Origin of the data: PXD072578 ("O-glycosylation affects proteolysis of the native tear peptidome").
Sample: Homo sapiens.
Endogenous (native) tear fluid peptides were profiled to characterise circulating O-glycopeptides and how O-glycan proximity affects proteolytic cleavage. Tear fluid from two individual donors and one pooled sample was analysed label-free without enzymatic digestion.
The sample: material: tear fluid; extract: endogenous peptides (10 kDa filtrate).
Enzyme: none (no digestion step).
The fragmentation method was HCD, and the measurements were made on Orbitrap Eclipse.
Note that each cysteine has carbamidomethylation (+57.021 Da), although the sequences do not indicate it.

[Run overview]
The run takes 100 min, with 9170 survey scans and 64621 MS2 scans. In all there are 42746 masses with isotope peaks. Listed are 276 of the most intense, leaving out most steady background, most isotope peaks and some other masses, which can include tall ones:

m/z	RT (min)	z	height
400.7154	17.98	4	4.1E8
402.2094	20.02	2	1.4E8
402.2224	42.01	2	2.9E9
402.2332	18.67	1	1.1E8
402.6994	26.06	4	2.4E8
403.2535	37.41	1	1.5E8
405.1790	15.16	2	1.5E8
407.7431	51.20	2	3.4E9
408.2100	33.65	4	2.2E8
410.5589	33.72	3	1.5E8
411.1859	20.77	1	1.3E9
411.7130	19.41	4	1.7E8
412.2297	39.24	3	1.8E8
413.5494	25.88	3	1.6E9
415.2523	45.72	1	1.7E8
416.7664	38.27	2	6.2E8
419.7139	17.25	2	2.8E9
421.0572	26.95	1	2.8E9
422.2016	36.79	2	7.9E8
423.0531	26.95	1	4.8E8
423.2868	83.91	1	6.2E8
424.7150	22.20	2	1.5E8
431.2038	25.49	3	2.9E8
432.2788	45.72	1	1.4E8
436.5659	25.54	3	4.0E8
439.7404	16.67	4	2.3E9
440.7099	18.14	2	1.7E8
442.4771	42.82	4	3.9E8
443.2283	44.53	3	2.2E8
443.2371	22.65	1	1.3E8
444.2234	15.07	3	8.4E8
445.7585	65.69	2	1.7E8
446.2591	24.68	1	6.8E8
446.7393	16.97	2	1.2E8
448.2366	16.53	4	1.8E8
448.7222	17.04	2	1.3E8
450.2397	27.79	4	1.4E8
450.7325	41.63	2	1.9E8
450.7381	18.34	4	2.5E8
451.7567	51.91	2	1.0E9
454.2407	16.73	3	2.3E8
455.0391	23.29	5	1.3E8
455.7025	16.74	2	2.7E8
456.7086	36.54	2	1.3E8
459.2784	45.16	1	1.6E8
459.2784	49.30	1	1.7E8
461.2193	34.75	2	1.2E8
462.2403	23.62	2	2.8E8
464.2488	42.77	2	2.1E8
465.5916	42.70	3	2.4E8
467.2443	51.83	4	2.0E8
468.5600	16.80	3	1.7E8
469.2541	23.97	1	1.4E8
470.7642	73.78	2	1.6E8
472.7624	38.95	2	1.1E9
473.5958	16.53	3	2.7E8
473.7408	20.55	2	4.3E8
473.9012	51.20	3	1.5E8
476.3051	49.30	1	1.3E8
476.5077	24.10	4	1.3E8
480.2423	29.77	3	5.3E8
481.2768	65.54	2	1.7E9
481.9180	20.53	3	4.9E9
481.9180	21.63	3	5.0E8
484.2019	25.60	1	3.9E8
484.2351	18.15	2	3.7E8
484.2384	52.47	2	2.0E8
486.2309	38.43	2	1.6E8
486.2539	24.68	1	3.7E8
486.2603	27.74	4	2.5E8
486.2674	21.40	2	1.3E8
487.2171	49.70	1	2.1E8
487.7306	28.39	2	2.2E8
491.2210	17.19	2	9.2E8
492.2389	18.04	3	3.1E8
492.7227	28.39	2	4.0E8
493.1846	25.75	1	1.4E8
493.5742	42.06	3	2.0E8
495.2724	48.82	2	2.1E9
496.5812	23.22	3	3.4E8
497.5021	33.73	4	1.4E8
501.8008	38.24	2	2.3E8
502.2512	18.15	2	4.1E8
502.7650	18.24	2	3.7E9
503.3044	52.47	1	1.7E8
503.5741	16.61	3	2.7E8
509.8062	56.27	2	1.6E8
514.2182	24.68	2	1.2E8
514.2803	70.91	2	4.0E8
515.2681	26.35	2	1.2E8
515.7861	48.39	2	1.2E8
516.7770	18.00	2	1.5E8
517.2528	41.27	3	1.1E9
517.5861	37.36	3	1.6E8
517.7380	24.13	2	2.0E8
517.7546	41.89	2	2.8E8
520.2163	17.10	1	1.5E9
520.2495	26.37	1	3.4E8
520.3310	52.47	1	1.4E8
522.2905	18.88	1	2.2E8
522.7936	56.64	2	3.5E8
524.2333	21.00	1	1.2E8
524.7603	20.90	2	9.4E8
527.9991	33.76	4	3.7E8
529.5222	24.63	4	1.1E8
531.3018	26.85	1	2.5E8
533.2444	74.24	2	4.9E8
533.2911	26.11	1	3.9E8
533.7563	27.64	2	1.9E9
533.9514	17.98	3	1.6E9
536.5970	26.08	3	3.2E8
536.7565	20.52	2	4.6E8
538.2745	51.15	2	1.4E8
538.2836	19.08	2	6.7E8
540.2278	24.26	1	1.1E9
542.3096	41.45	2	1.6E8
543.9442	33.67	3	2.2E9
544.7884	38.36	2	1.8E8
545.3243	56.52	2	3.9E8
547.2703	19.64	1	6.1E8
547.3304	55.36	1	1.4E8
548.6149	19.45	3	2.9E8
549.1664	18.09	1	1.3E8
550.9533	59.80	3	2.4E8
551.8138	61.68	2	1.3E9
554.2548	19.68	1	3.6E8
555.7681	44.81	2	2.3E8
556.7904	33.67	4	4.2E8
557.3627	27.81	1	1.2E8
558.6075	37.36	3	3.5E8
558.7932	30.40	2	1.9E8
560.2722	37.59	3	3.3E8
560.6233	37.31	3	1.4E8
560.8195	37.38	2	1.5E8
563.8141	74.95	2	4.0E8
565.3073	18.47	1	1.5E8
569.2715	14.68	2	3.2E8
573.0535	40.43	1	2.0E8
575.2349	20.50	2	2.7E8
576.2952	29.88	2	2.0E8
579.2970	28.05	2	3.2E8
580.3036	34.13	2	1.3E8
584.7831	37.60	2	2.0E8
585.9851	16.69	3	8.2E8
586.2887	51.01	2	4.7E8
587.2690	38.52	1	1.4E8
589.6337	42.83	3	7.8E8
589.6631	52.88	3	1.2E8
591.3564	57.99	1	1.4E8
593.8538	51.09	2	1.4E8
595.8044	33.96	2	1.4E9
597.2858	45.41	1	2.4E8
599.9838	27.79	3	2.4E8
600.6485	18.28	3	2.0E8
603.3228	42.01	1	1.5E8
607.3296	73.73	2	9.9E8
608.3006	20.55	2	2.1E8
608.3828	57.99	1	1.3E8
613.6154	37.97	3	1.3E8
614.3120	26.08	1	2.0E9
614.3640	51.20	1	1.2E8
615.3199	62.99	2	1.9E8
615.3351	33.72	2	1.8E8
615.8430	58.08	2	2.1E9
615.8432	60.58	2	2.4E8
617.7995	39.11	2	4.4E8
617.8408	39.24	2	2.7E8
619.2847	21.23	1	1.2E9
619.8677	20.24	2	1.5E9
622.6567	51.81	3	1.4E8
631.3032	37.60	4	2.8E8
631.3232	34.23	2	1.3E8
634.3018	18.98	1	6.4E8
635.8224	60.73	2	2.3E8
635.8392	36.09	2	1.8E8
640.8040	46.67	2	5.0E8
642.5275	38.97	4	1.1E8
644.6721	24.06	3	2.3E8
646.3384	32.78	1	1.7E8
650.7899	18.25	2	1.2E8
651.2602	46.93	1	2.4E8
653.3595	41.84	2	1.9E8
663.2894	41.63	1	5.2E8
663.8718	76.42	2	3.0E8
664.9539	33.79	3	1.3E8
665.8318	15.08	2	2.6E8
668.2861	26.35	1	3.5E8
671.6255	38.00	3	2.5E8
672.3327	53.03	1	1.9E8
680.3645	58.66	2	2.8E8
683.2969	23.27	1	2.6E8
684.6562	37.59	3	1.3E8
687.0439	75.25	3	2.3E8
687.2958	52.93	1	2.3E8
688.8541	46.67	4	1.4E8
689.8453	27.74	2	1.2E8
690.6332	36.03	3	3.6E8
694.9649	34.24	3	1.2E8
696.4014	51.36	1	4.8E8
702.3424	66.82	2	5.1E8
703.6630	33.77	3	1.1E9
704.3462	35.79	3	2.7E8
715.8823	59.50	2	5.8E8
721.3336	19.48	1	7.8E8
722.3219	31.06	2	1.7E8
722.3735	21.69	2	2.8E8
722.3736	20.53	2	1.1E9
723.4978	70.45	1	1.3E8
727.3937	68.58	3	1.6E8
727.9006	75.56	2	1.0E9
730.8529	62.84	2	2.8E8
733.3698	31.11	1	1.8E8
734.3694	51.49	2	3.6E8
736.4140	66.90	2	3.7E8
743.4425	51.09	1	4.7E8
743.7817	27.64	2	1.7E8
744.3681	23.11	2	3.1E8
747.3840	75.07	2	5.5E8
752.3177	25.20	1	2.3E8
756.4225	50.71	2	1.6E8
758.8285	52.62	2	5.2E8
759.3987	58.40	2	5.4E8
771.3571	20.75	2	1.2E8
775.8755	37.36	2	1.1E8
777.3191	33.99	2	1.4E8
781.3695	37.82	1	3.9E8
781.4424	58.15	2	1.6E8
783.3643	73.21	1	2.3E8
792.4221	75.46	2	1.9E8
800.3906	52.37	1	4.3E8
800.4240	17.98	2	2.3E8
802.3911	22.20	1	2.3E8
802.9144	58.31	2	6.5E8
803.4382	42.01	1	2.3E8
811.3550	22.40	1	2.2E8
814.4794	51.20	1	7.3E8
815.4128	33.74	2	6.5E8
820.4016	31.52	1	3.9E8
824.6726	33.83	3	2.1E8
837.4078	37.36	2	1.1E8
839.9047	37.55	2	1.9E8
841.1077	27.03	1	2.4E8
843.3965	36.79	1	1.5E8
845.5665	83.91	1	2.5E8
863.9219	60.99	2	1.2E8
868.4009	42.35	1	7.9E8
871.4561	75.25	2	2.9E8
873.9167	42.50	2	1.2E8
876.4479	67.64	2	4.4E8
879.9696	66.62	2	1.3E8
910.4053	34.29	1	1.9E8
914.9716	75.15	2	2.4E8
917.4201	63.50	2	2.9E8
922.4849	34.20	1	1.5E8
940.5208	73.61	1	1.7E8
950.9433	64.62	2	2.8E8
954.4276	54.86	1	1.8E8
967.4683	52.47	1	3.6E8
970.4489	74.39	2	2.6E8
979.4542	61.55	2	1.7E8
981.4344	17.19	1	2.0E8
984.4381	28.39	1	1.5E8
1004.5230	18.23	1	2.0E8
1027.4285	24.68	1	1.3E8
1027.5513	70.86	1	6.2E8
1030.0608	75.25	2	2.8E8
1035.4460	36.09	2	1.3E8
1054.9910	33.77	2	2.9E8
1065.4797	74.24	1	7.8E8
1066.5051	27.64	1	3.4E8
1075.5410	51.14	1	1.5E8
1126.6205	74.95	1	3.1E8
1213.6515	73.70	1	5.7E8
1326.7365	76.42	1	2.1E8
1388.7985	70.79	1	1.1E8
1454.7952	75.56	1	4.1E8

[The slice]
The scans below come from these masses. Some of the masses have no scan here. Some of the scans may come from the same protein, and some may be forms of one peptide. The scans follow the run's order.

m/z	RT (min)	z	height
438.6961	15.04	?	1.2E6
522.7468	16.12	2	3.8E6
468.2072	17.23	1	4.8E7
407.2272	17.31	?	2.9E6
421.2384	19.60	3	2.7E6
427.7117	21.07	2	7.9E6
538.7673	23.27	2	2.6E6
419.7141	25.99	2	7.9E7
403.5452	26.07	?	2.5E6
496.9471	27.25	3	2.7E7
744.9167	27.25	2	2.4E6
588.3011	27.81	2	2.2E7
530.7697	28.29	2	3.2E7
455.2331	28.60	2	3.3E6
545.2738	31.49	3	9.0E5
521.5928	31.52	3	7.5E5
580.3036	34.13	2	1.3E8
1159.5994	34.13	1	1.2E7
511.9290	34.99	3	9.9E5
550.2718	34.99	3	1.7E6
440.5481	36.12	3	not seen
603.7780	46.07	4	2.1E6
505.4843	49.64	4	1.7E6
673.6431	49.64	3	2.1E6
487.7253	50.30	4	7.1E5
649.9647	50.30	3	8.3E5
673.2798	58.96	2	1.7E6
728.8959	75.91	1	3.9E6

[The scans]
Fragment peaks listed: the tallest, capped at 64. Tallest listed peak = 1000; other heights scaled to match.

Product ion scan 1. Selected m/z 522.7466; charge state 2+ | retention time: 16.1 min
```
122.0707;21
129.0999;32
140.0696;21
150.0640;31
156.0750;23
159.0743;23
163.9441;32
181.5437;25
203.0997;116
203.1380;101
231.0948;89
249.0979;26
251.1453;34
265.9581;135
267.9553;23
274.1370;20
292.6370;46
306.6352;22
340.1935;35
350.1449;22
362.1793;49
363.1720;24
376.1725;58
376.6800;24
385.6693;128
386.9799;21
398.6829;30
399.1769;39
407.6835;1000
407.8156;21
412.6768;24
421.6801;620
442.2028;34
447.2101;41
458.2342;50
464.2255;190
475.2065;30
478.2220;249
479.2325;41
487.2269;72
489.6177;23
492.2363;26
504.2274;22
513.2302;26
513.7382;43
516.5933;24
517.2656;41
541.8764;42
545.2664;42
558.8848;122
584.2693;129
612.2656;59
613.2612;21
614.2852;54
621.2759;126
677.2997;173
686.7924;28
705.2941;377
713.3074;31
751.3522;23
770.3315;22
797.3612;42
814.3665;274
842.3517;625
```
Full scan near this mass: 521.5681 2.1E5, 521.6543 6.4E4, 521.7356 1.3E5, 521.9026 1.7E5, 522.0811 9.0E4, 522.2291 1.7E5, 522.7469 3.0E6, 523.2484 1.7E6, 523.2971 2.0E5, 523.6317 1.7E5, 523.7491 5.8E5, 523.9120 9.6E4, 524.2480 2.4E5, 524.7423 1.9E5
Assigned peaks: 203.0997 = a2; 203.1380 = y2; 231.0948 = b2; 274.1370 = a3; 340.1935 = y3; 412.6768 = b7-H2O^2; 421.6801 = b7^2; 458.2342 = b4; 475.2065 = internal ARSC; 478.2220 = b8^2; 513.7382 = precursor-H2O^2; 545.2664 = b5; 677.2997 = a6; 705.2941 = b6; 797.3612 = y7-NH3; 842.3517 = b7
Suggested sequence: TEARSCHLA
Estimated confidence: 0.99
Source protein: Lactotransferrin (LTF, P02788)

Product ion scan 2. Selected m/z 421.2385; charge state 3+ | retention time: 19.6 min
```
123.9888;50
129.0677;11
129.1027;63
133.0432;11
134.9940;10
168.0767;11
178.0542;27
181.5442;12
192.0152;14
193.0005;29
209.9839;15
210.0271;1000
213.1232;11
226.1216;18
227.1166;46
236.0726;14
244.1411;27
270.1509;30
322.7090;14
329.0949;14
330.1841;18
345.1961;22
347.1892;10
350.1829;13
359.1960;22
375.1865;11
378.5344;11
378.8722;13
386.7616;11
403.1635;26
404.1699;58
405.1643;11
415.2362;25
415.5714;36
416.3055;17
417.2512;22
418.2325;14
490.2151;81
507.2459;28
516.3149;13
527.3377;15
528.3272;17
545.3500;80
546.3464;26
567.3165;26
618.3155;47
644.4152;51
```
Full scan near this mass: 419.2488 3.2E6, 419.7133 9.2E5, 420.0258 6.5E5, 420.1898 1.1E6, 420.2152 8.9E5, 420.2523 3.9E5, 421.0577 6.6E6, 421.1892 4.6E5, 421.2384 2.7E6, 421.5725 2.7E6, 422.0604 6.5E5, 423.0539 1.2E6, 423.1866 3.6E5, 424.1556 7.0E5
Assigned peaks: 129.1027 = y1-H2O; 227.1166 = b2-NH3; 244.1411 = b2; 322.7090 = y5^2; 347.1892 = a3; 350.1829 = b6-H2O^2; 359.1960 = b6^2; 375.1865 = b3; 386.7616 = y6^2; 415.2362 = precursor-H2O^3; 415.5714 = precursor-NH3^3; 416.3055 = y3; 490.2151 = b4; 527.3377 = y4-H2O; 528.3272 = y4-NH3; 545.3500 = y4; 618.3155 = b5; 644.4152 = y5
Suggested sequence: SRMDKVERLK
Estimated confidence: 0.99
Source protein: Lactotransferrin (LTF, P02788)

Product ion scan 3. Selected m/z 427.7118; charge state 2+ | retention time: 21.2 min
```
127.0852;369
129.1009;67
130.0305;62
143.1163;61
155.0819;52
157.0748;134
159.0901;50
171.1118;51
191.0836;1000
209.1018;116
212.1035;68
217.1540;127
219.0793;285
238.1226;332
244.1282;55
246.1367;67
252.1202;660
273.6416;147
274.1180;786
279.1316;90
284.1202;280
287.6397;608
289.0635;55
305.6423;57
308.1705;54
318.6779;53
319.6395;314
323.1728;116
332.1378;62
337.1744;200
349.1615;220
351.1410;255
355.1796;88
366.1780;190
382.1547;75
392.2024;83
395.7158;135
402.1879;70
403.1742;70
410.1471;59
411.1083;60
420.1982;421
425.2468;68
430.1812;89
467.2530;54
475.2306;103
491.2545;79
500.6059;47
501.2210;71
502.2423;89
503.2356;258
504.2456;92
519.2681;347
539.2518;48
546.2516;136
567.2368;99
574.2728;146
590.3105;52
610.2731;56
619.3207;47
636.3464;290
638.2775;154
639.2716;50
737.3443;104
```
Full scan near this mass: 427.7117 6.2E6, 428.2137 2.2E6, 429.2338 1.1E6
Assigned peaks: 155.0819 = b2-CH4SO; 191.0836 = a2; 217.1540 = y2; 219.0793 = b2; 284.1202 = b5^2; 308.1705 = internal HAV; 318.6779 = y6^2; 319.6395 = b6^2; 349.1615 = internal PNH; 366.1780 = b4-CH4SO; 395.7158 = precursor-CH4SO^2; 420.1982 = internal APNH; 425.2468 = y4; 430.1812 = b4; 503.2356 = b5-CH4SO; 519.2681 = internal PNHAV; 567.2368 = b5; 574.2728 = b6-CH4SO; 610.2731 = a6; 619.3207 = y6-NH3; 636.3464 = y6; 638.2775 = b6; 737.3443 = b7
Suggested sequence: M(ox)APNHAVV
Estimated confidence: 0.98
Source protein: Lactotransferrin (LTF, P02788)

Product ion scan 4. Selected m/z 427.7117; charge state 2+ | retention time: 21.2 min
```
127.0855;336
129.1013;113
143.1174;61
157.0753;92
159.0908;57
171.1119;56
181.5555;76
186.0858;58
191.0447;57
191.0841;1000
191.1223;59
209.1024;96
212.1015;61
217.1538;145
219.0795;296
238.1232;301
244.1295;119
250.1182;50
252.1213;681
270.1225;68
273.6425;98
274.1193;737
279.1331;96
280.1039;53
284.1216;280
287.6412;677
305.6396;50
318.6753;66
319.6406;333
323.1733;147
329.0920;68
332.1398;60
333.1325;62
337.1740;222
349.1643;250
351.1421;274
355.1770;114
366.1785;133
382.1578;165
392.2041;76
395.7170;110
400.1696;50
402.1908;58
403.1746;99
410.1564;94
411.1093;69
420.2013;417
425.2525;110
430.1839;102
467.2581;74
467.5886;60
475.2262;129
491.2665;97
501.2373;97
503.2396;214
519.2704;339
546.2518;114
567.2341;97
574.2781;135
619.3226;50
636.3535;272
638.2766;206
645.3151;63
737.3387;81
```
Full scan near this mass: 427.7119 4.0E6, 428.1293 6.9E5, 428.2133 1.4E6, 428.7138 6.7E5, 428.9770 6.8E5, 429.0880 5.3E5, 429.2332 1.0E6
The same precursor as scan 3 and at about the same time. Recurring here: scan 3's b5^2, b6, b6^2, b7, y2, y4, y6 and y6^2.
Assigned peaks: 191.0841 = a2; 217.1538 = y2; 219.0795 = b2; 284.1216 = b5^2; 318.6753 = y6^2; 319.6406 = b6^2; 349.1643 = internal PNH; 366.1785 = b4-CH4SO; 395.7170 = precursor-CH4SO^2; 420.2013 = internal APNH; 425.2525 = y4; 430.1839 = b4; 503.2396 = b5-CH4SO; 519.2704 = internal PNHAV; 567.2341 = b5; 574.2781 = b6-CH4SO; 619.3226 = y6-NH3; 636.3535 = y6; 638.2766 = b6; 737.3387 = b7
Suggested sequence: M(ox)APNHAVV
Estimated confidence: 0.98
Source protein: Lactotransferrin (LTF, P02788)

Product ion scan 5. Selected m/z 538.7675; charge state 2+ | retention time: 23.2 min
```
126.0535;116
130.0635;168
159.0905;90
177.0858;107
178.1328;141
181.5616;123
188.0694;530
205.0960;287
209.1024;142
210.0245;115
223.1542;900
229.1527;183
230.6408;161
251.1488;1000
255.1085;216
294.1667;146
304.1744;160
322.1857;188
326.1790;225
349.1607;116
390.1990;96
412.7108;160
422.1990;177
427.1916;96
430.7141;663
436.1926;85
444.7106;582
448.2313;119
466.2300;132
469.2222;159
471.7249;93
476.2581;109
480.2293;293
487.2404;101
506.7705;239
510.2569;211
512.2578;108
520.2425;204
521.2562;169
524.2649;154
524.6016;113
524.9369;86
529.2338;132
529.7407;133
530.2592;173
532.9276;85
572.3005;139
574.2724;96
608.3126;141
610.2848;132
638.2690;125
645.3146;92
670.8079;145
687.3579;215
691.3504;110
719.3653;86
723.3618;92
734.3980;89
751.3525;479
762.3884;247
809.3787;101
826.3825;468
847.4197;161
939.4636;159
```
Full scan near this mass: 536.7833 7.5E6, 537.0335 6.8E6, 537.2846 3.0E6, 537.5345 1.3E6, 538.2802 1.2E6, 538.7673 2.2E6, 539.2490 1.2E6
Assigned peaks: 209.1024 = internal HA; 223.1542 = a2; 251.1488 = b2; 304.1744 = b3-H2O; 322.1857 = b3; 326.1790 = y3; 349.1607 = internal PNH; 436.1926 = b8-NH3^2; 444.7106 = b8^2; 469.2222 = b4; 476.2581 = b5-CH4SO; 480.2293 = b9^2; 506.7705 = precursor-CH4SO^2; 520.2425 = y5-NH3; 530.2592 = precursor-NH3^2; 608.3126 = y6; 687.3579 = b7-CH4SO; 691.3504 = y7-CH4SO; 723.3618 = a7; 751.3525 = b7; 762.3884 = y8-CH4SO; 826.3825 = y8; 939.4636 = y9
Suggested sequence: HLAM(ox)APNHAV
Estimated confidence: 0.99
Source protein: Lactotransferrin (LTF, P02788)

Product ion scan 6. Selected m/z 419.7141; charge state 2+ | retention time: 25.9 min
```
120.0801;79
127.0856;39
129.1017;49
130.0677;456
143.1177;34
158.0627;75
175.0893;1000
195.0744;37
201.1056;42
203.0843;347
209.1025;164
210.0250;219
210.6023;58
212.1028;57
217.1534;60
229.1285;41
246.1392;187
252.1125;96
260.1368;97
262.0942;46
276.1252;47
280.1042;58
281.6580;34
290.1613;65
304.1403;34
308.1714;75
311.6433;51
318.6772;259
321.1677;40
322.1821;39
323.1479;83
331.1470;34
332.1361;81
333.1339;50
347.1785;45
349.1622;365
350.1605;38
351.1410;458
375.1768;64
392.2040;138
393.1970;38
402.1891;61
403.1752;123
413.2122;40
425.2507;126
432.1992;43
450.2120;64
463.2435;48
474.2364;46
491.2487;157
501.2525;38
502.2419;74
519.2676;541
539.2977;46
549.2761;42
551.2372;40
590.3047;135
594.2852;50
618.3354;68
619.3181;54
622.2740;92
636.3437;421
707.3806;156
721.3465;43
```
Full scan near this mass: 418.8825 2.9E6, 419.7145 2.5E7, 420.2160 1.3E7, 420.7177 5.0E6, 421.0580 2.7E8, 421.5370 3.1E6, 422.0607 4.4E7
Compared with scan 4, the neutral mass is about 16.00 Da lighter. Shared peaks include that scan's y2, y4, y6 and y6^2. Shifted by that mass, divided by the ion's charge: that scan's b2 to 203.0843, b5 to 551.2372, b5^2 to 276.1252, b6 to 622.2740, b6^2 to 311.6433.
Assigned peaks: 175.0893 = a2; 203.0843 = b2; 217.1534 = y2; 276.1252 = b5^2; 308.1714 = internal HAV; 311.6433 = b6^2; 318.6772 = y6^2; 323.1479 = internal NHA; 349.1622 = internal PNH; 425.2507 = y4; 519.2676 = internal PNHAV; 539.2977 = y5; 551.2372 = b5; 594.2852 = a6; 619.3181 = y6-NH3; 622.2740 = b6; 636.3437 = y6; 707.3806 = y7; 721.3465 = b7
Suggested sequence: MAPNHAVV
Estimated confidence: 0.99
Source protein: Lactotransferrin (LTF, P02788)

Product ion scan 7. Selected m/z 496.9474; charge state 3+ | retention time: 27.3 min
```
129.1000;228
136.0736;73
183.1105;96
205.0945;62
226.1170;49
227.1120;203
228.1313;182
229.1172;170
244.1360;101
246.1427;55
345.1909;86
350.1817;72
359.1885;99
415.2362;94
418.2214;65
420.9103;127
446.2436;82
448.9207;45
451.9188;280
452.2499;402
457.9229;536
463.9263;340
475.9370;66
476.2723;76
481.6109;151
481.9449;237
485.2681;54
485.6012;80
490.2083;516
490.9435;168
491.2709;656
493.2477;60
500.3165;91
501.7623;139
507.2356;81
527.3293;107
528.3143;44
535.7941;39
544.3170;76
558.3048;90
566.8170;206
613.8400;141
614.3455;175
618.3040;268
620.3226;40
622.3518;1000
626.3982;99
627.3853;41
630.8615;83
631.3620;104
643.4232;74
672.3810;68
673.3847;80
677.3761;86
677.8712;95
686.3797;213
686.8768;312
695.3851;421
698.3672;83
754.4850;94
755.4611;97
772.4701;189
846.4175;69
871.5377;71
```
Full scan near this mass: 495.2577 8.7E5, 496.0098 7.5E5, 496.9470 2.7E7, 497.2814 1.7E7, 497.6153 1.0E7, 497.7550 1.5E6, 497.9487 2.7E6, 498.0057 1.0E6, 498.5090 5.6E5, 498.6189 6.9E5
Relative to scan 2, the neutral mass is about 227.13 Da heavier. Shared peaks include scan 2's b4, b5 and b6^2. Moved by the same mass, divided by the ion's charge: that scan's y3 to 643.4232 (y5 here), y4 to 772.4701 (y6 here), y5 to 871.5377 (y7 here), y6^2 to 500.3165 (y8^2 here).
Assigned peaks: 227.1120 = b2-NH3; 229.1172 = y2-NH3; 246.1427 = y2; 350.1817 = b6-H2O^2; 359.1885 = b6^2; 490.2083 = b4; 490.9435 = precursor-H2O^3; 491.2709 = precursor-NH3^3; 493.2477 = b8-NH3^2; 500.3165 = y8^2; 501.7623 = b8^2; 527.3293 = internal ERLK; 558.3048 = b9^2; 613.8400 = b10-NH3^2; 614.3455 = y10-H2O^2; 618.3040 = b5; 622.3518 = b10^2; 626.3982 = y5-NH3; 643.4232 = y5; 677.3761 = b11-H2O^2; 677.8712 = b11-NH3^2; 686.3797 = b11^2; 686.8768 = b11^2 M+1; 772.4701 = y6; 846.4175 = b7; 871.5377 = y7
Suggested sequence: SRMDKVERLKQV
Estimated confidence: 0.99
Source protein: Lactotransferrin (LTF, P02788)

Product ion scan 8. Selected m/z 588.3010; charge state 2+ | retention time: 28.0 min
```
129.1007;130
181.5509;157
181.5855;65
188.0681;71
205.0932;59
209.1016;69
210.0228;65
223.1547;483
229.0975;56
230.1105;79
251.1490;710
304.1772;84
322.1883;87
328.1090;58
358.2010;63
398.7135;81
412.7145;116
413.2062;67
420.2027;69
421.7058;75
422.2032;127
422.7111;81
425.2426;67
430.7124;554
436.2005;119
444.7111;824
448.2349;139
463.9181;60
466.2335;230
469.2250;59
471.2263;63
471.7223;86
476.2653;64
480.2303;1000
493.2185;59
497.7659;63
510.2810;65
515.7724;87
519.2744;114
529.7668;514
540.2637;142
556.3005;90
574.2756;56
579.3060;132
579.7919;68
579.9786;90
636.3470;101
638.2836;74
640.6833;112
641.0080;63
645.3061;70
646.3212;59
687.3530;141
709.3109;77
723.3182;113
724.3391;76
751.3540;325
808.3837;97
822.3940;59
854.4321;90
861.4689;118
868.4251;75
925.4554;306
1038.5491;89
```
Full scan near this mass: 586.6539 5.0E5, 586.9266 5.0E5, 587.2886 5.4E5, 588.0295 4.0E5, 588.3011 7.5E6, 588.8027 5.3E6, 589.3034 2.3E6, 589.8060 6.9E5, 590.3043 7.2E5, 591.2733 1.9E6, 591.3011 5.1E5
Compared with scan 5, the neutral mass is about 99.07 Da heavier. Recurring here: scan 5's b2, b3, b4, b7, b8^2 and b9^2. Shifted by that mass: scan 5's y3 to 425.2426 (y4 here), y8 to 925.4554 (y9 here), y9 to 1038.5491 (y10 here).
Assigned peaks: 209.1016 = internal HA; 223.1547 = a2; 251.1490 = b2; 304.1772 = b3-H2O; 322.1883 = b3; 420.2027 = internal APNH; 425.2426 = y4; 436.2005 = b8-NH3^2; 444.7111 = b8^2; 469.2250 = b4; 471.2263 = b9-H2O^2; 471.7223 = b9-NH3^2; 476.2653 = b5-CH4SO; 480.2303 = b9^2; 529.7668 = b10^2; 540.2637 = b5; 579.3060 = precursor-H2O^2; 579.7919 = precursor-NH3^2; 636.3470 = y6; 751.3540 = b7; 854.4321 = y8; 925.4554 = y9; 1038.5491 = y10
Suggested sequence: HLAM(ox)APNHAVV
Estimated confidence: 0.99
Source protein: Lactotransferrin (LTF, P02788)

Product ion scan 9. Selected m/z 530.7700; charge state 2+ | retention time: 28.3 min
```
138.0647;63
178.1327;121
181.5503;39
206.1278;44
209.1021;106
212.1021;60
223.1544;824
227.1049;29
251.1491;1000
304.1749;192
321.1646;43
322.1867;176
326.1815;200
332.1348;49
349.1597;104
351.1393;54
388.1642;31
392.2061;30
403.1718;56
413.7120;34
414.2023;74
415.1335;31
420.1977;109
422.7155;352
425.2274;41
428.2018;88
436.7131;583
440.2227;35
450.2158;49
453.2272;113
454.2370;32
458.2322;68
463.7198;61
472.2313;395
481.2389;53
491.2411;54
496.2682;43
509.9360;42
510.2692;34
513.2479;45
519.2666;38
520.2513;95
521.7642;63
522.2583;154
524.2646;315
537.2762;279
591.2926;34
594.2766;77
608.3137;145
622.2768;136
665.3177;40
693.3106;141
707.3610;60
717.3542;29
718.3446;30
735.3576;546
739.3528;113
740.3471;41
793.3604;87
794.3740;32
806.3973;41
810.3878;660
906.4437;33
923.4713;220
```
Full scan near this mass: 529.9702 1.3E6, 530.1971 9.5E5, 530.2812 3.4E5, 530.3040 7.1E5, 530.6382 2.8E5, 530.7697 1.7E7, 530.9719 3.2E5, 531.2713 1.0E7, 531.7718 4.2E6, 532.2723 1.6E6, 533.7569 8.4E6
Against scan 5, this peptide measures about 16.00 Da lighter. Recurring here: scan 5's b2, b3, y3 and y6. Moved by the same mass, divided by the ion's charge: that scan's b4 to 453.2272, b7 to 735.3576, b8^2 to 436.7131, b9^2 to 472.2313, y8 to 810.3878.
Assigned peaks: 209.1021 = internal HA; 212.1021 = internal PN; 223.1544 = a2; 251.1491 = b2; 304.1749 = b3-H2O; 322.1867 = b3; 326.1815 = y3; 349.1597 = internal PNH; 420.1977 = internal APNH; 428.2018 = b8-NH3^2; 436.7131 = b8^2; 440.2227 = y4; 453.2272 = b4; 463.7198 = b9-NH3^2; 472.2313 = b9^2; 496.2682 = a5; 520.2513 = y5-NH3; 521.7642 = precursor-H2O^2; 522.2583 = precursor-NH3^2; 524.2646 = b5; 537.2762 = y5; 591.2926 = y6-NH3; 608.3137 = y6; 707.3610 = a7; 717.3542 = b7-H2O; 735.3576 = b7; 739.3528 = y7; 793.3604 = y8-NH3; 810.3878 = y8; 906.4437 = y9-NH3; 923.4713 = y9
Suggested sequence: HLAMAPNHAV
Estimated confidence: 0.99
Source protein: Lactotransferrin (LTF, P02788)

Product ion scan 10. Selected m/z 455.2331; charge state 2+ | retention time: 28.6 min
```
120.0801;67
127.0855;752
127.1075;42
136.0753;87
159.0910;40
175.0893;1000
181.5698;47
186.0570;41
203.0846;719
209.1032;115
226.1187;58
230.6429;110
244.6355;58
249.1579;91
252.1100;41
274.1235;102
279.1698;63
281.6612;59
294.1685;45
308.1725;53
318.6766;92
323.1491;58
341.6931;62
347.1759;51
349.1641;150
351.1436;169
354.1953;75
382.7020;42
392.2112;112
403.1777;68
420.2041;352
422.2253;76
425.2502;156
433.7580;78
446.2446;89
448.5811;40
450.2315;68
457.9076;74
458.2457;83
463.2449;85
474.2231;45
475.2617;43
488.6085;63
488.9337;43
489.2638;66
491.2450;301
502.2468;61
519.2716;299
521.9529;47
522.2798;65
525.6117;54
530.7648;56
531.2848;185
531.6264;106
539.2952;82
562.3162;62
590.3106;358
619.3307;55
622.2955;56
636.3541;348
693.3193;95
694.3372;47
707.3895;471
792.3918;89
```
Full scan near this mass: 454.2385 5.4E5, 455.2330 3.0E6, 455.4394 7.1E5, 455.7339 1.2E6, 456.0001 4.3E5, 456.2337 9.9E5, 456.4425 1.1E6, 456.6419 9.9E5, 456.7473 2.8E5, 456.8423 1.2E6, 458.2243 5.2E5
Against scan 6, this peptide measures about 71.04 Da heavier. Recurring here: scan 6's y4, y5, y6, y6^2 and y7. Moved by the same mass: scan 6's b2 to 274.1235 (b3 here), b6 to 693.3193 (b7 here), b7 to 792.3918 (b8 here).
Assigned peaks: 175.0893 = a2; 203.0846 = b2; 274.1235 = b3; 308.1725 = internal HAV; 318.6766 = y6^2; 323.1491 = internal NHA; 349.1641 = internal PNH; 354.1953 = y7^2; 420.2041 = internal APNH; 425.2502 = y4; 519.2716 = internal PNHAV; 539.2952 = y5; 619.3307 = y6-NH3; 636.3541 = y6; 693.3193 = b7; 707.3895 = y7; 792.3918 = b8
Suggested sequence: AMAPNHAVV
Estimated confidence: 0.95
Source protein: Lactotransferrin (LTF, P02788)

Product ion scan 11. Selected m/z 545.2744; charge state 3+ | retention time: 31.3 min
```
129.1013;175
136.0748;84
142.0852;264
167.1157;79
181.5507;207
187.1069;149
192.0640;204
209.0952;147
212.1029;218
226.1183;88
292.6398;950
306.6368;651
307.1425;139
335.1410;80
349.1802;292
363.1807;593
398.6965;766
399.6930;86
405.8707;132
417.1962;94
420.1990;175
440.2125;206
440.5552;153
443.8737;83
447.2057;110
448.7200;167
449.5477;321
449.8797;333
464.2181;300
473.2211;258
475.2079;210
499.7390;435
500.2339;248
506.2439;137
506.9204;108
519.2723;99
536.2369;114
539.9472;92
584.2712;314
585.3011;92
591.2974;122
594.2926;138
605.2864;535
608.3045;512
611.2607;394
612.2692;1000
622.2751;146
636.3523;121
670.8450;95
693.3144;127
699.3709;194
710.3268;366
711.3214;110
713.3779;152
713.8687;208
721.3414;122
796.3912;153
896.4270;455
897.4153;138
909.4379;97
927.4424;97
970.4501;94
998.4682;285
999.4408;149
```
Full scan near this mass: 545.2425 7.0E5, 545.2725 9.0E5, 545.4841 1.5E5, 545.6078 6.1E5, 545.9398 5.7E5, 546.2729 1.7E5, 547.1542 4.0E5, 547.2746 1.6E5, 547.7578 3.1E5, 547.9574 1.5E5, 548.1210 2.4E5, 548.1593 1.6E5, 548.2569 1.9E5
Compared with scan 10, the neutral mass is about 724.35 Da heavier. Recurring here: scan 10's y6. Moved by the same mass: scan 10's b2 to 927.4424 (b8 here), b3 to 998.4682 (b9 here).
Assigned peaks: 306.6368 = b5^2; 363.1807 = b6^2; 398.6965 = b7^2; 420.1990 = internal APNH; 464.2181 = b8^2; 475.2079 = b4; 499.7390 = b9^2; 519.2723 = internal PNHAV; 584.2712 = a5; 605.2864 = b11^2; 612.2692 = b5; 636.3523 = y6; 796.3912 = b7; 927.4424 = b8; 998.4682 = b9
Suggested sequence: ARSCHLAMAPNHAVV
Estimated confidence: 0.90
Source protein: Lactotransferrin (LTF, P02788)

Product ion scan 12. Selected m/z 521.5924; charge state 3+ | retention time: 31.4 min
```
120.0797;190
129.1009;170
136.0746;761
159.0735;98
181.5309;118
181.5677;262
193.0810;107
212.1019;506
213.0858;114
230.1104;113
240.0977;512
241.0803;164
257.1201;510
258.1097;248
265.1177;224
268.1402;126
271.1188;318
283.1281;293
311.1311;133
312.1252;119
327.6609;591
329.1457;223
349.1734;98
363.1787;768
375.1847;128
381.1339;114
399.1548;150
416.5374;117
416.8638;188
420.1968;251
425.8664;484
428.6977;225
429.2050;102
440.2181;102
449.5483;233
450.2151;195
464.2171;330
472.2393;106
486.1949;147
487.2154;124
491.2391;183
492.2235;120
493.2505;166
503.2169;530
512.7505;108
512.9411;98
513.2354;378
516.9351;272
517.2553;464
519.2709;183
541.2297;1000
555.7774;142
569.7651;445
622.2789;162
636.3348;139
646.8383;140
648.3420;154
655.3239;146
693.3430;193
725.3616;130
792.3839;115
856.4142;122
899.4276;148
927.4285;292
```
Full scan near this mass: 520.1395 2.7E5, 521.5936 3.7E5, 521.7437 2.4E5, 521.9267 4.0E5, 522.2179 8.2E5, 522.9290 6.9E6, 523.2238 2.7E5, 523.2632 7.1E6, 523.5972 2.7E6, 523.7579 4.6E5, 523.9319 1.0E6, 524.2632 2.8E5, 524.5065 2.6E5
Relative to scan 11, this peptide measures about 71.05 Da lighter. Moved by the same mass, divided by the ion's charge: that scan's b5 to 541.2297 (b4 here), b5^2 to 271.1188 (b4^2 here), b6^2 to 327.6609 (b5^2 here), b7^2 to 363.1787 (b6^2 here), b8^2 to 428.6977 (b7^2 here).
Assigned peaks: 271.1188 = b4^2; 327.6609 = b5^2; 363.1787 = b6^2; 420.1968 = internal APNH; 428.6977 = b7^2; 464.2171 = b8^2; 513.2354 = a4; 519.2709 = internal PNHAV; 541.2297 = b4; 569.7651 = b10^2; 899.4276 = a8; 927.4285 = b8
Suggested sequence: RSCHLAMAPNHAVV
Estimated confidence: 0.99
Source protein: Lactotransferrin (LTF, P02788)

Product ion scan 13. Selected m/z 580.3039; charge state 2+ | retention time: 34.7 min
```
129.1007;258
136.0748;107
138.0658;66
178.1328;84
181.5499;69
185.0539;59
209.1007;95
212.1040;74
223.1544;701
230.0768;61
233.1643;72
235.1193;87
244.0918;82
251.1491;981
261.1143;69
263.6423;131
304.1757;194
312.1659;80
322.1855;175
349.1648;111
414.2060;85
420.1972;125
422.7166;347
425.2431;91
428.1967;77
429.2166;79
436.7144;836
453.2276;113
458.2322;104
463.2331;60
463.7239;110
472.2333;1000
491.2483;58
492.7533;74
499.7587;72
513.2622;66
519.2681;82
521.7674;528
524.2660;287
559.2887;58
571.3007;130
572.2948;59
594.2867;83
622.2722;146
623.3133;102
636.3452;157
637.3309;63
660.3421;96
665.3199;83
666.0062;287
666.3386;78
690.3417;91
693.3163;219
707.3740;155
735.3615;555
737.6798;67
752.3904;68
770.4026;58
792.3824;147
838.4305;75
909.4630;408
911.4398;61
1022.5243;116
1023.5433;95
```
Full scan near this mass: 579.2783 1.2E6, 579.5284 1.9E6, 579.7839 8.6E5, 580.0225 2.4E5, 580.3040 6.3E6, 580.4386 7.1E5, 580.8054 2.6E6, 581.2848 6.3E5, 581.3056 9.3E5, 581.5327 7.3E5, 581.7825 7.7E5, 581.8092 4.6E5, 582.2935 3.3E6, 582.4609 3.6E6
Relative to scan 8, the neutral mass is about 15.99 Da lighter. The peaks in common include scan 8's b2, b3 and y6. Shifted by that mass, divided by the ion's charge: scan 8's b4 to 453.2276, b5 to 524.2660, b7 to 735.3615, b8^2 to 436.7144, b9^2 to 472.2333.
Assigned peaks: 212.1040 = internal PN; 223.1544 = a2; 251.1491 = b2; 304.1757 = b3-H2O; 322.1855 = b3; 349.1648 = internal PNH; 420.1972 = internal APNH; 428.1967 = b8-NH3^2; 436.7144 = b8^2; 453.2276 = b4; 463.2331 = b9-H2O^2; 463.7239 = b9-NH3^2; 472.2333 = b9^2; 519.2681 = internal PNHAV; 521.7674 = b10^2; 524.2660 = b5; 571.3007 = precursor-H2O^2; 636.3452 = y6; 735.3615 = b7; 838.4305 = y8; 909.4630 = y9
Suggested sequence: HLAMAPNHAVV
Estimated confidence: 0.99
Source protein: Lactotransferrin (LTF, P02788)

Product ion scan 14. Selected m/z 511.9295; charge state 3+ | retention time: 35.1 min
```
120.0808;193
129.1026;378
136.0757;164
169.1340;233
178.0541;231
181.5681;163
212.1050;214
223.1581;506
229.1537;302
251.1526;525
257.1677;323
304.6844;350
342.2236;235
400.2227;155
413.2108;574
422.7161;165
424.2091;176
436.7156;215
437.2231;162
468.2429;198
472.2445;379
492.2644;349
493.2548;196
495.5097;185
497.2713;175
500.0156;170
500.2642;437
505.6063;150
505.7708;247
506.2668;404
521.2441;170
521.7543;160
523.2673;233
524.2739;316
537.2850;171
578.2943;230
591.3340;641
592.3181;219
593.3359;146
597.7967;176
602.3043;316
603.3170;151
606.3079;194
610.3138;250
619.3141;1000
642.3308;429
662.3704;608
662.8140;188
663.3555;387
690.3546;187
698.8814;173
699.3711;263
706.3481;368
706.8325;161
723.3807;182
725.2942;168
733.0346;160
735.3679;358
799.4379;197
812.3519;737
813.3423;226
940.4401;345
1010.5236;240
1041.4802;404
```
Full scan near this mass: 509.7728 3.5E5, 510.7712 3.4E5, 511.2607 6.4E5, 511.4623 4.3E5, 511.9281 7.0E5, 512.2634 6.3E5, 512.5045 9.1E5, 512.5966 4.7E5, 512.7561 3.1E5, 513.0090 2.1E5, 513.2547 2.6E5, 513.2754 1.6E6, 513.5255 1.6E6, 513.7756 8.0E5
Compared with scan 13, this peptide measures about 374.17 Da heavier. The peaks in common include scan 13's b2, b5, b7, b8^2 and b9^2. Shifted by that mass: scan 13's y6 to 1010.5236 (y9 here).
Assigned peaks: 223.1581 = a2; 251.1526 = b2; 400.2227 = y7^2; 436.7156 = b8^2; 472.2445 = b9^2; 492.2644 = y4; 505.7708 = y9^2; 506.2668 = precursor-NH3^3; 524.2739 = b5; 591.3340 = y5; 597.7967 = y11-H2O^2; 603.3170 = b6-H2O; 606.3079 = b12-NH3^2; 642.3308 = y12^2; 662.3704 = y6; 690.3546 = y13-NH3^2; 698.8814 = y13^2; 735.3679 = b7; 799.4379 = y7; 1010.5236 = y9
Suggested sequence: HLAMAPNHAVVSRM
Estimated confidence: 0.90
Source protein: Lactotransferrin (LTF, P02788)

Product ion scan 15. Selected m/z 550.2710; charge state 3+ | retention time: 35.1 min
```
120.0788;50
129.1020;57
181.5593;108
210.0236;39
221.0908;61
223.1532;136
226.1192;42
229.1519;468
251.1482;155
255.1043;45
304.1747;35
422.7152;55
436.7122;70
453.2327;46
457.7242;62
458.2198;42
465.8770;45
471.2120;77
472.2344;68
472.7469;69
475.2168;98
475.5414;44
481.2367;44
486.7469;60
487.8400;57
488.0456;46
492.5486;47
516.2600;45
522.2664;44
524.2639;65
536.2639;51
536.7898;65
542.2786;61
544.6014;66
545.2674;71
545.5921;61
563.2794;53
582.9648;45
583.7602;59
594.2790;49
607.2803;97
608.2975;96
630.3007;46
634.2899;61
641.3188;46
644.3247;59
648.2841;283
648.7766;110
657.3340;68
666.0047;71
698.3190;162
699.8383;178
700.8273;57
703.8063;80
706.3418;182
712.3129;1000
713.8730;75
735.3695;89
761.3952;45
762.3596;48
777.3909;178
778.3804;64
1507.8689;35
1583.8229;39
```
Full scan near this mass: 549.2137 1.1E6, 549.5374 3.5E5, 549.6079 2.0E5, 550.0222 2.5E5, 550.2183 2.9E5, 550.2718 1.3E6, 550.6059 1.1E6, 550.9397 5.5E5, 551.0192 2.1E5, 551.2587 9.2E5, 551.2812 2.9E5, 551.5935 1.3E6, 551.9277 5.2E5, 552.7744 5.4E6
Relative to scan 14, this peptide measures about 115.02 Da heavier. Shared peaks include scan 14's b2, b5, b7, b8^2 and b9^2. Moved by the same mass, divided by the ion's charge: scan 14's y4 to 607.2803 (y5 here), y5 to 706.3418 (y6 here), y6 to 777.3909 (y7 here), y7^2 to 457.7242 (y8^2 here), y9^2 to 563.2794 (y10^2 here).
Assigned peaks: 223.1532 = a2; 251.1482 = b2; 304.1747 = b3-H2O; 436.7122 = b8^2; 453.2327 = b4; 457.7242 = y8^2; 472.2344 = b9^2; 524.2639 = b5; 544.6014 = precursor-NH3^3; 563.2794 = y10^2; 607.2803 = y5; 699.8383 = y13^2; 706.3418 = y6; 735.3695 = b7; 777.3909 = y7
Suggested sequence: HLAMAPNHAVVSRMD
Estimated confidence: 0.99
Source protein: Lactotransferrin (LTF, P02788)

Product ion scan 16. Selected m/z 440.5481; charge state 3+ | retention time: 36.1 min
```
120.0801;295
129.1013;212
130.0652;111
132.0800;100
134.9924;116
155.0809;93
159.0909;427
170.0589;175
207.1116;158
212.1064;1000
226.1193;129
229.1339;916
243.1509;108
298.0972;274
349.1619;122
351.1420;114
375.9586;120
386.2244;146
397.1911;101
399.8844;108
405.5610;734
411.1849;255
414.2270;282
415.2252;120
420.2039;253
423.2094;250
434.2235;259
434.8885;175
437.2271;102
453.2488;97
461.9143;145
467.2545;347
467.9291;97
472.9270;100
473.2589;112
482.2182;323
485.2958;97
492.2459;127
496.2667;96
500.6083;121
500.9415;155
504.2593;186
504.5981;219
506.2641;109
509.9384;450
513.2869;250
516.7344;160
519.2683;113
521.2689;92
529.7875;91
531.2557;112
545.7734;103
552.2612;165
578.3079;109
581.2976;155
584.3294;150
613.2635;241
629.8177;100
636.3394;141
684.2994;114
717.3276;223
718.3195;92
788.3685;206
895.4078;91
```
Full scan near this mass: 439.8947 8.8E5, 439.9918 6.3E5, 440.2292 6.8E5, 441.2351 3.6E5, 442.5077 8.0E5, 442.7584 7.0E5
Compared with scan 13, this peptide measures about 160.03 Da heavier. Shared peaks include that scan's y6. Shifted by that mass: that scan's b2 to 411.1849 (b3 here), b3 to 482.2182 (b4 here), b4 to 613.2635 (b5 here), b5 to 684.2994 (b6 here), b7 to 895.4078 (b8 here).
Assigned peaks: 298.0972 = b2; 411.1849 = b3; 482.2182 = b4; 516.7344 = b9^2; 552.2612 = b10^2; 613.2635 = b5; 636.3394 = y6; 684.2994 = b6; 895.4078 = b8
Suggested sequence: CHLAMAPNHAVV
Estimated confidence: 0.90
Source protein: Lactotransferrin (LTF, P02788)

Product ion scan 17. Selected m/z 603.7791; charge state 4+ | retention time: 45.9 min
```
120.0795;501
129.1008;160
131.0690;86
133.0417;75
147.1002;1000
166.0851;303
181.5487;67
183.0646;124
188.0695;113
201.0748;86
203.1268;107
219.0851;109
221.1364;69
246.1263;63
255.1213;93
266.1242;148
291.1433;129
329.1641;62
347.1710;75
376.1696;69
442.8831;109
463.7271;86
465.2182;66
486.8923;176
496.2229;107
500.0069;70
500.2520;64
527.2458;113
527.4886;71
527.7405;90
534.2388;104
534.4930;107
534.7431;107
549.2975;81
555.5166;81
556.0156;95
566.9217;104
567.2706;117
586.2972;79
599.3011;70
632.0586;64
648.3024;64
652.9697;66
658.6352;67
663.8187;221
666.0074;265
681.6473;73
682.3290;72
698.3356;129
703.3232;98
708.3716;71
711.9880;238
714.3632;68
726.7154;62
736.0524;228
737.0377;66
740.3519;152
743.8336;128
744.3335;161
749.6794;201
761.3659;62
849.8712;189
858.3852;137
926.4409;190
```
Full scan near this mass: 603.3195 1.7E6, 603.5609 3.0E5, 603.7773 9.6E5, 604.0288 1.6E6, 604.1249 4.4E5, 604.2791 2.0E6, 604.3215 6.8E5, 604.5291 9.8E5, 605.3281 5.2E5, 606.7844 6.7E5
Assigned peaks: 120.0795 = immonium F; 133.0417 = immonium C(cam); 166.0851 = y1; 266.1242 = b2; 376.1696 = b3-H2O; 442.8831 = b12^3; 463.7271 = y7^2; 465.2182 = b4; 496.2229 = b13^3; 534.7431 = y8-H2O^2; 566.9217 = b15^3; 658.6352 = b17^3; 663.8187 = b12^2; 711.9880 = b18^3; 714.3632 = y5; 743.8336 = b13^2; 744.3335 = b13^2 M+1; 749.6794 = b19^3; 761.3659 = internal PDKFCL; 849.8712 = b15^2; 926.4409 = y7
Suggested sequence: HQQAKFGRNGSDCPDKFCLF
Estimated confidence: 0.90
Source protein: Lactotransferrin (LTF, P02788)

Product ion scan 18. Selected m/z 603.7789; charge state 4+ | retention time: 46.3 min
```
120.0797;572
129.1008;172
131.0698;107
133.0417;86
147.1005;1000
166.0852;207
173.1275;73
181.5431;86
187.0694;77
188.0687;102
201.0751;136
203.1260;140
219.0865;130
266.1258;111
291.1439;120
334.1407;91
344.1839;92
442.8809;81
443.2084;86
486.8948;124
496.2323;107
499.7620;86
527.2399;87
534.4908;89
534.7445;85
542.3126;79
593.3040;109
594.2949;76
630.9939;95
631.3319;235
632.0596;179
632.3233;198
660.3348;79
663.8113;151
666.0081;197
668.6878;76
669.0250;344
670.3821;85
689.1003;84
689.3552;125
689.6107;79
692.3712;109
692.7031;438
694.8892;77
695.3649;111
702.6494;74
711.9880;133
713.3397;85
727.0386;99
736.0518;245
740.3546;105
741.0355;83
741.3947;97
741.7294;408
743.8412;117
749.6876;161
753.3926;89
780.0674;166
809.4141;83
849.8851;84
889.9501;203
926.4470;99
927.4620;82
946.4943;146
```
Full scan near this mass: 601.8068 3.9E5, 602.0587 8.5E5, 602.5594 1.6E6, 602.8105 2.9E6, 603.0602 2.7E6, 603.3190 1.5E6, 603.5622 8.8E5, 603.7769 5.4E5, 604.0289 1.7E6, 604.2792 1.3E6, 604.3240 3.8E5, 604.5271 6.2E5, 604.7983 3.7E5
Same precursor as scan 17 and at about the same time. Shared peaks include scan 17's b12^3, b13^2, b13^3, b15^2, b18^3, b19^3, y1 and y7.
Assigned peaks: 120.0797 = immonium F; 166.0852 = y1; 266.1258 = b2; 442.8809 = b12^3; 496.2323 = b13^3; 534.7445 = y8-H2O^2; 593.3040 = b5; 663.8113 = b12^2; 711.9880 = b18^3; 743.8412 = b13^2; 749.6876 = b19^3; 849.8851 = b15^2; 926.4470 = y7
Suggested sequence: HQQAKFGRNGSDCPDKFCLF
Estimated confidence: 0.90
Source protein: Lactotransferrin (LTF, P02788)

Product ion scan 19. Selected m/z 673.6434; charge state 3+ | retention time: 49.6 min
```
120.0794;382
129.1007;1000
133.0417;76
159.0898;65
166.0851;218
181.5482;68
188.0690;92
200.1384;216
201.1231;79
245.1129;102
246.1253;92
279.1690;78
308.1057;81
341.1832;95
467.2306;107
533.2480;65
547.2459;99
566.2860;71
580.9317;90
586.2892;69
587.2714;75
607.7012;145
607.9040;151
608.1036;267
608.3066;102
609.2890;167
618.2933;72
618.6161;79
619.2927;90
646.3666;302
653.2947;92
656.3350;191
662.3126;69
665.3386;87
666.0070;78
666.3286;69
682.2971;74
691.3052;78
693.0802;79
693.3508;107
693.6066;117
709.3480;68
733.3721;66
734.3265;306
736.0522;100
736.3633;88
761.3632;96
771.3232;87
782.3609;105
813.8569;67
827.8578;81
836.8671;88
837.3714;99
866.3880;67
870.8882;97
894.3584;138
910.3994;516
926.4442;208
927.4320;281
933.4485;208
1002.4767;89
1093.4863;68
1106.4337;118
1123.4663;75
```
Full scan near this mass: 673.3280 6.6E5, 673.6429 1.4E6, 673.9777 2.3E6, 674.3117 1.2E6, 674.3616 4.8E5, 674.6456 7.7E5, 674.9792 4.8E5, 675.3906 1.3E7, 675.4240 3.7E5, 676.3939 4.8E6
Compared with scan 18, the neutral mass is about 393.18 Da lighter. Shared peaks include scan 18's y1 and y7. Shifted by that mass, divided by the ion's charge: that scan's b12^2 to 467.2306 (b9^2 here), b13^2 to 547.2459 (b10^2 here), b15^2 to 653.2947 (b12^2 here).
Assigned peaks: 120.0794 = immonium F; 133.0417 = immonium C(cam); 166.0851 = y1; 200.1384 = b2; 279.1690 = y2; 341.1832 = internal PDK; 467.2306 = b9^2; 547.2459 = b10^2; 653.2947 = b12^2; 761.3632 = internal PDKFCL; 782.3609 = b14-NH3^2; 827.8578 = y14-H2O^2; 836.8671 = y14^2; 837.3714 = y14^2 M+1; 870.8882 = b15^2; 910.3994 = y15^2; 926.4442 = y7; 927.4320 = b16^2; 933.4485 = b9; 1093.4863 = b10
Suggested sequence: AKFGRNGSDCPDKFCLF
Estimated confidence: 0.90
Source protein: Lactotransferrin (LTF, P02788)

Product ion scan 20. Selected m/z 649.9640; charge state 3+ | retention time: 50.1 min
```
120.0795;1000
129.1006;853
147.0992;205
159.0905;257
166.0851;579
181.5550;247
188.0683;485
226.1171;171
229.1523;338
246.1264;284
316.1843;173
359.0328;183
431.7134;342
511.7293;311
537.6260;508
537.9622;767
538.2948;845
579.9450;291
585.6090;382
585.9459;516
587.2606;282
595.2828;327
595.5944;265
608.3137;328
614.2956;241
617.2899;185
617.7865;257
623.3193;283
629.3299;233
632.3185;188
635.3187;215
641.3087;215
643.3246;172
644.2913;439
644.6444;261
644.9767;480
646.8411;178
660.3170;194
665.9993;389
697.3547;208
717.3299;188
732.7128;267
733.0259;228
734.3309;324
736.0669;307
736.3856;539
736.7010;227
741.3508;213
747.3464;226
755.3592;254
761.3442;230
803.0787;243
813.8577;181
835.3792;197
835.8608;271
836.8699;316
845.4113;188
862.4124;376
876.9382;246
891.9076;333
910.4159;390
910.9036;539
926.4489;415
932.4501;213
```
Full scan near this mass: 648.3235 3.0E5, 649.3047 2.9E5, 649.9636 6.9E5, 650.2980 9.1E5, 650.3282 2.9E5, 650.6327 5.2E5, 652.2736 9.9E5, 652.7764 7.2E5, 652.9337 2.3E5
Compared with scan 19, the neutral mass is about 71.04 Da lighter. Shared peaks include scan 19's y1, y7, y14^2 and y15^2. Shifted by that mass, divided by the ion's charge: that scan's b9 to 862.4124 (b8 here), b9^2 to 431.7134 (b8^2 here), b10^2 to 511.7293 (b9^2 here), b15^2 to 835.3792 (b14^2 here), b16^2 to 891.9076 (b15^2 here).
Assigned peaks: 120.0795 = immonium F; 166.0851 = y1; 431.7134 = b8^2; 511.7293 = b9^2; 643.3246 = b6-NH3; 644.2913 = precursor-NH3^3; 755.3592 = b13^2; 835.3792 = b14^2; 836.8699 = y14^2; 862.4124 = b8; 891.9076 = b15^2; 910.4159 = y15^2; 926.4489 = y7
Suggested sequence: KFGRNGSDCPDKFCLF
Estimated confidence: 0.90
Source protein: Lactotransferrin (LTF, P02788)

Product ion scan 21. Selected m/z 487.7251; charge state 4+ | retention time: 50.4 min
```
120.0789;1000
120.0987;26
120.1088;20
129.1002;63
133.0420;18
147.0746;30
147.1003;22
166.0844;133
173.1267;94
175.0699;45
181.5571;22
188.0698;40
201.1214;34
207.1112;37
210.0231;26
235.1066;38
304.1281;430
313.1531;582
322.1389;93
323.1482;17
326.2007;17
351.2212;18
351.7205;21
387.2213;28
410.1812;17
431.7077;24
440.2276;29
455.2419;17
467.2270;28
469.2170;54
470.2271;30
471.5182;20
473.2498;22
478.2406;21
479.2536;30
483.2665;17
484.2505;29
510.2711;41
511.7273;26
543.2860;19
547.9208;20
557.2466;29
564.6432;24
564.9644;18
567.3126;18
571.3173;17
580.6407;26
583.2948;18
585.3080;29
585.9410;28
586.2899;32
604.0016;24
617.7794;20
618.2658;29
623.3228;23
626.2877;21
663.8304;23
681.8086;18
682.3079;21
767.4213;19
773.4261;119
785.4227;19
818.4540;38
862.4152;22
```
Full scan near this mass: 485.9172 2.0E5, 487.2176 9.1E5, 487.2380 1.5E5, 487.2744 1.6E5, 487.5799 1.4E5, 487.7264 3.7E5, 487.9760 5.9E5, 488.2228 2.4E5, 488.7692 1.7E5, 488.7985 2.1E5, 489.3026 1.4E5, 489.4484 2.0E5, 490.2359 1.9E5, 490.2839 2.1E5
The same neutral mass as scan 20, in a different charge state and at about the same time. Shared peaks include that scan's b8, b8^2, b9^2 and y1.
Assigned peaks: 120.0789 = immonium F; 133.0420 = immonium C(cam); 166.0844 = y1; 431.7077 = b8^2; 511.7273 = b9^2; 557.2466 = b14^3; 617.7794 = b11^2; 681.8086 = b12^2; 682.3079 = b12^2 M+1; 862.4152 = b8
Suggested sequence: KFGRNGSDCPDKFCLF
Estimated confidence: 0.90
Source protein: Lactotransferrin (LTF, P02788)

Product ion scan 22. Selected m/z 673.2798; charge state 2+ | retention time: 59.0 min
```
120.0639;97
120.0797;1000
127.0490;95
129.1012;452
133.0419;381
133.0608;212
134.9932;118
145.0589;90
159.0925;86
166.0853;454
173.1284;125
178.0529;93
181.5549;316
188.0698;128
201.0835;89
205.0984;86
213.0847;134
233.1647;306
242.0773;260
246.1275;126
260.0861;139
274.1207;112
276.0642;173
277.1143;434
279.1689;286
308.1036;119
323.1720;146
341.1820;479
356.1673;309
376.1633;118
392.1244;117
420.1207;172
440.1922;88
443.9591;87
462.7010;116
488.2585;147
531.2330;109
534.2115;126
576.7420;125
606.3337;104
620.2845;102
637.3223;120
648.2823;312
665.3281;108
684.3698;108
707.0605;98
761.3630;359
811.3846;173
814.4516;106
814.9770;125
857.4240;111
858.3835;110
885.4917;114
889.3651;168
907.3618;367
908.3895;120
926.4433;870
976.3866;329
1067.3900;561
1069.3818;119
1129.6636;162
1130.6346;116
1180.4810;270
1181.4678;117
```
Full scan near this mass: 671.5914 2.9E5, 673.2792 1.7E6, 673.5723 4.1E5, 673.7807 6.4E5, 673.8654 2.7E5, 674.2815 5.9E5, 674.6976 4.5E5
Relative to scan 20, this peptide measures about 602.33 Da lighter. The peaks in common include that scan's y1 and y7. Moved by the same mass: scan 20's b8 to 260.0861 (b3 here).
Assigned peaks: 120.0797 = immonium F; 127.0490 = b2-H2O; 133.0419 = immonium C(cam); 145.0589 = b2; 166.0853 = y1; 242.0773 = b3-H2O; 260.0861 = b3; 279.1689 = y2; 341.1820 = internal PDK; 392.1244 = a4; 420.1207 = b4; 648.2823 = internal PDKFC; 761.3630 = internal PDKFCL; 811.3846 = y6-H2O; 889.3651 = b8-H2O; 907.3618 = b8; 926.4433 = y7; 1067.3900 = b9; 1180.4810 = b10
Suggested sequence: GSDCPDKFCLF
Estimated confidence: 0.95
Source protein: Lactotransferrin (LTF, P02788)

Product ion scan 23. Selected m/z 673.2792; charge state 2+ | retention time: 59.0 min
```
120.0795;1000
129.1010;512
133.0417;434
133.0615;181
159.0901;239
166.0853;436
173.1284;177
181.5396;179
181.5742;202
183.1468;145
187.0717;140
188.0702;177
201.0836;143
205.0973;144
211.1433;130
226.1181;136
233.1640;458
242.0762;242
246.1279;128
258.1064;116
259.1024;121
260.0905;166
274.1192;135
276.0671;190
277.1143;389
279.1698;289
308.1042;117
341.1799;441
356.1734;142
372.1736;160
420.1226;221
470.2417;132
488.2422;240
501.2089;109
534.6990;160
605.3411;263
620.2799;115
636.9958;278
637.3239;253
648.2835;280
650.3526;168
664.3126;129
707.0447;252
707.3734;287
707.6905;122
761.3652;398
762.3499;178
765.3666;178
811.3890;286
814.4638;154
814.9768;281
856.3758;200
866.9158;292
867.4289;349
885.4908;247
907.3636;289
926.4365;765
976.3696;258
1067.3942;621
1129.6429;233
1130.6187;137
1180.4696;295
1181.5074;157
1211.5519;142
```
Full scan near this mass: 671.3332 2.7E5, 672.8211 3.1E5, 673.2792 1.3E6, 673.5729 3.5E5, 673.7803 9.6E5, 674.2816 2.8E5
The same precursor as scan 22 and at about the same time. Recurring here: scan 22's b3, b4, b8, b9, b10, y1, y2 and y7.
Assigned peaks: 120.0795 = immonium F; 133.0417 = immonium C(cam); 166.0853 = y1; 242.0762 = b3-H2O; 260.0905 = b3; 279.1698 = y2; 341.1799 = internal PDK; 420.1226 = b4; 501.2089 = internal CPDK; 648.2835 = internal PDKFC; 761.3652 = internal PDKFCL; 811.3890 = y6-H2O; 907.3636 = b8; 926.4365 = y7; 1067.3942 = b9; 1180.4696 = b10
Suggested sequence: GSDCPDKFCLF
Estimated confidence: 0.90
Source protein: Lactotransferrin (LTF, P02788)

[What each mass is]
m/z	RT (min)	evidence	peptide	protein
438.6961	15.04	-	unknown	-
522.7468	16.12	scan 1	TEARSCHLA	LTF
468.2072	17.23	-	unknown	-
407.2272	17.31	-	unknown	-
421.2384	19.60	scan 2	SRMDKVERLK	LTF
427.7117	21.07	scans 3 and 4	M(ox)APNHAVV	LTF
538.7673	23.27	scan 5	HLAM(ox)APNHAV	LTF
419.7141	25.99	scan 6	MAPNHAVV	LTF
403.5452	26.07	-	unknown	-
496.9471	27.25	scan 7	SRMDKVERLKQV	LTF
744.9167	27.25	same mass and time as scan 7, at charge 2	SRMDKVERLKQV	LTF
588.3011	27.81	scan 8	HLAM(ox)APNHAVV	LTF
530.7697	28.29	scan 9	HLAMAPNHAV	LTF
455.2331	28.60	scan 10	AMAPNHAVV	LTF
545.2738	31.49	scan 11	ARSCHLAMAPNHAVV	LTF
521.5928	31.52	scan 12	RSCHLAMAPNHAVV	LTF
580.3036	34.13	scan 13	HLAMAPNHAVV	LTF
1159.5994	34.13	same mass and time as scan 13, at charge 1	HLAMAPNHAVV	LTF
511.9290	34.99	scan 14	HLAMAPNHAVVSRM	LTF
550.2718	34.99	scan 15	HLAMAPNHAVVSRMD	LTF
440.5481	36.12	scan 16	CHLAMAPNHAVV	LTF
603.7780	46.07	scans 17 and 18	HQQAKFGRNGSDCPDKFCLF	LTF
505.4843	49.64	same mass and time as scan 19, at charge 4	AKFGRNGSDCPDKFCLF	LTF
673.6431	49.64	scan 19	AKFGRNGSDCPDKFCLF	LTF
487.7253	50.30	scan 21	KFGRNGSDCPDKFCLF	LTF
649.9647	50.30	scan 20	KFGRNGSDCPDKFCLF	LTF
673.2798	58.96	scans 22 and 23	GSDCPDKFCLF	LTF
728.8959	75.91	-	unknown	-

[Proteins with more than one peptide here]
- Scans 1, 2, 3, 4, 5, 6, 7, 8, 9, 10, 11, 12, 13, 14, 15, 16, 17, 18, 19, 20, 21, 22 and 23: 16 peptides of Lactotransferrin (LTF, P02788). These scans cover residues 603-631 and 634-653 of its 710 residues.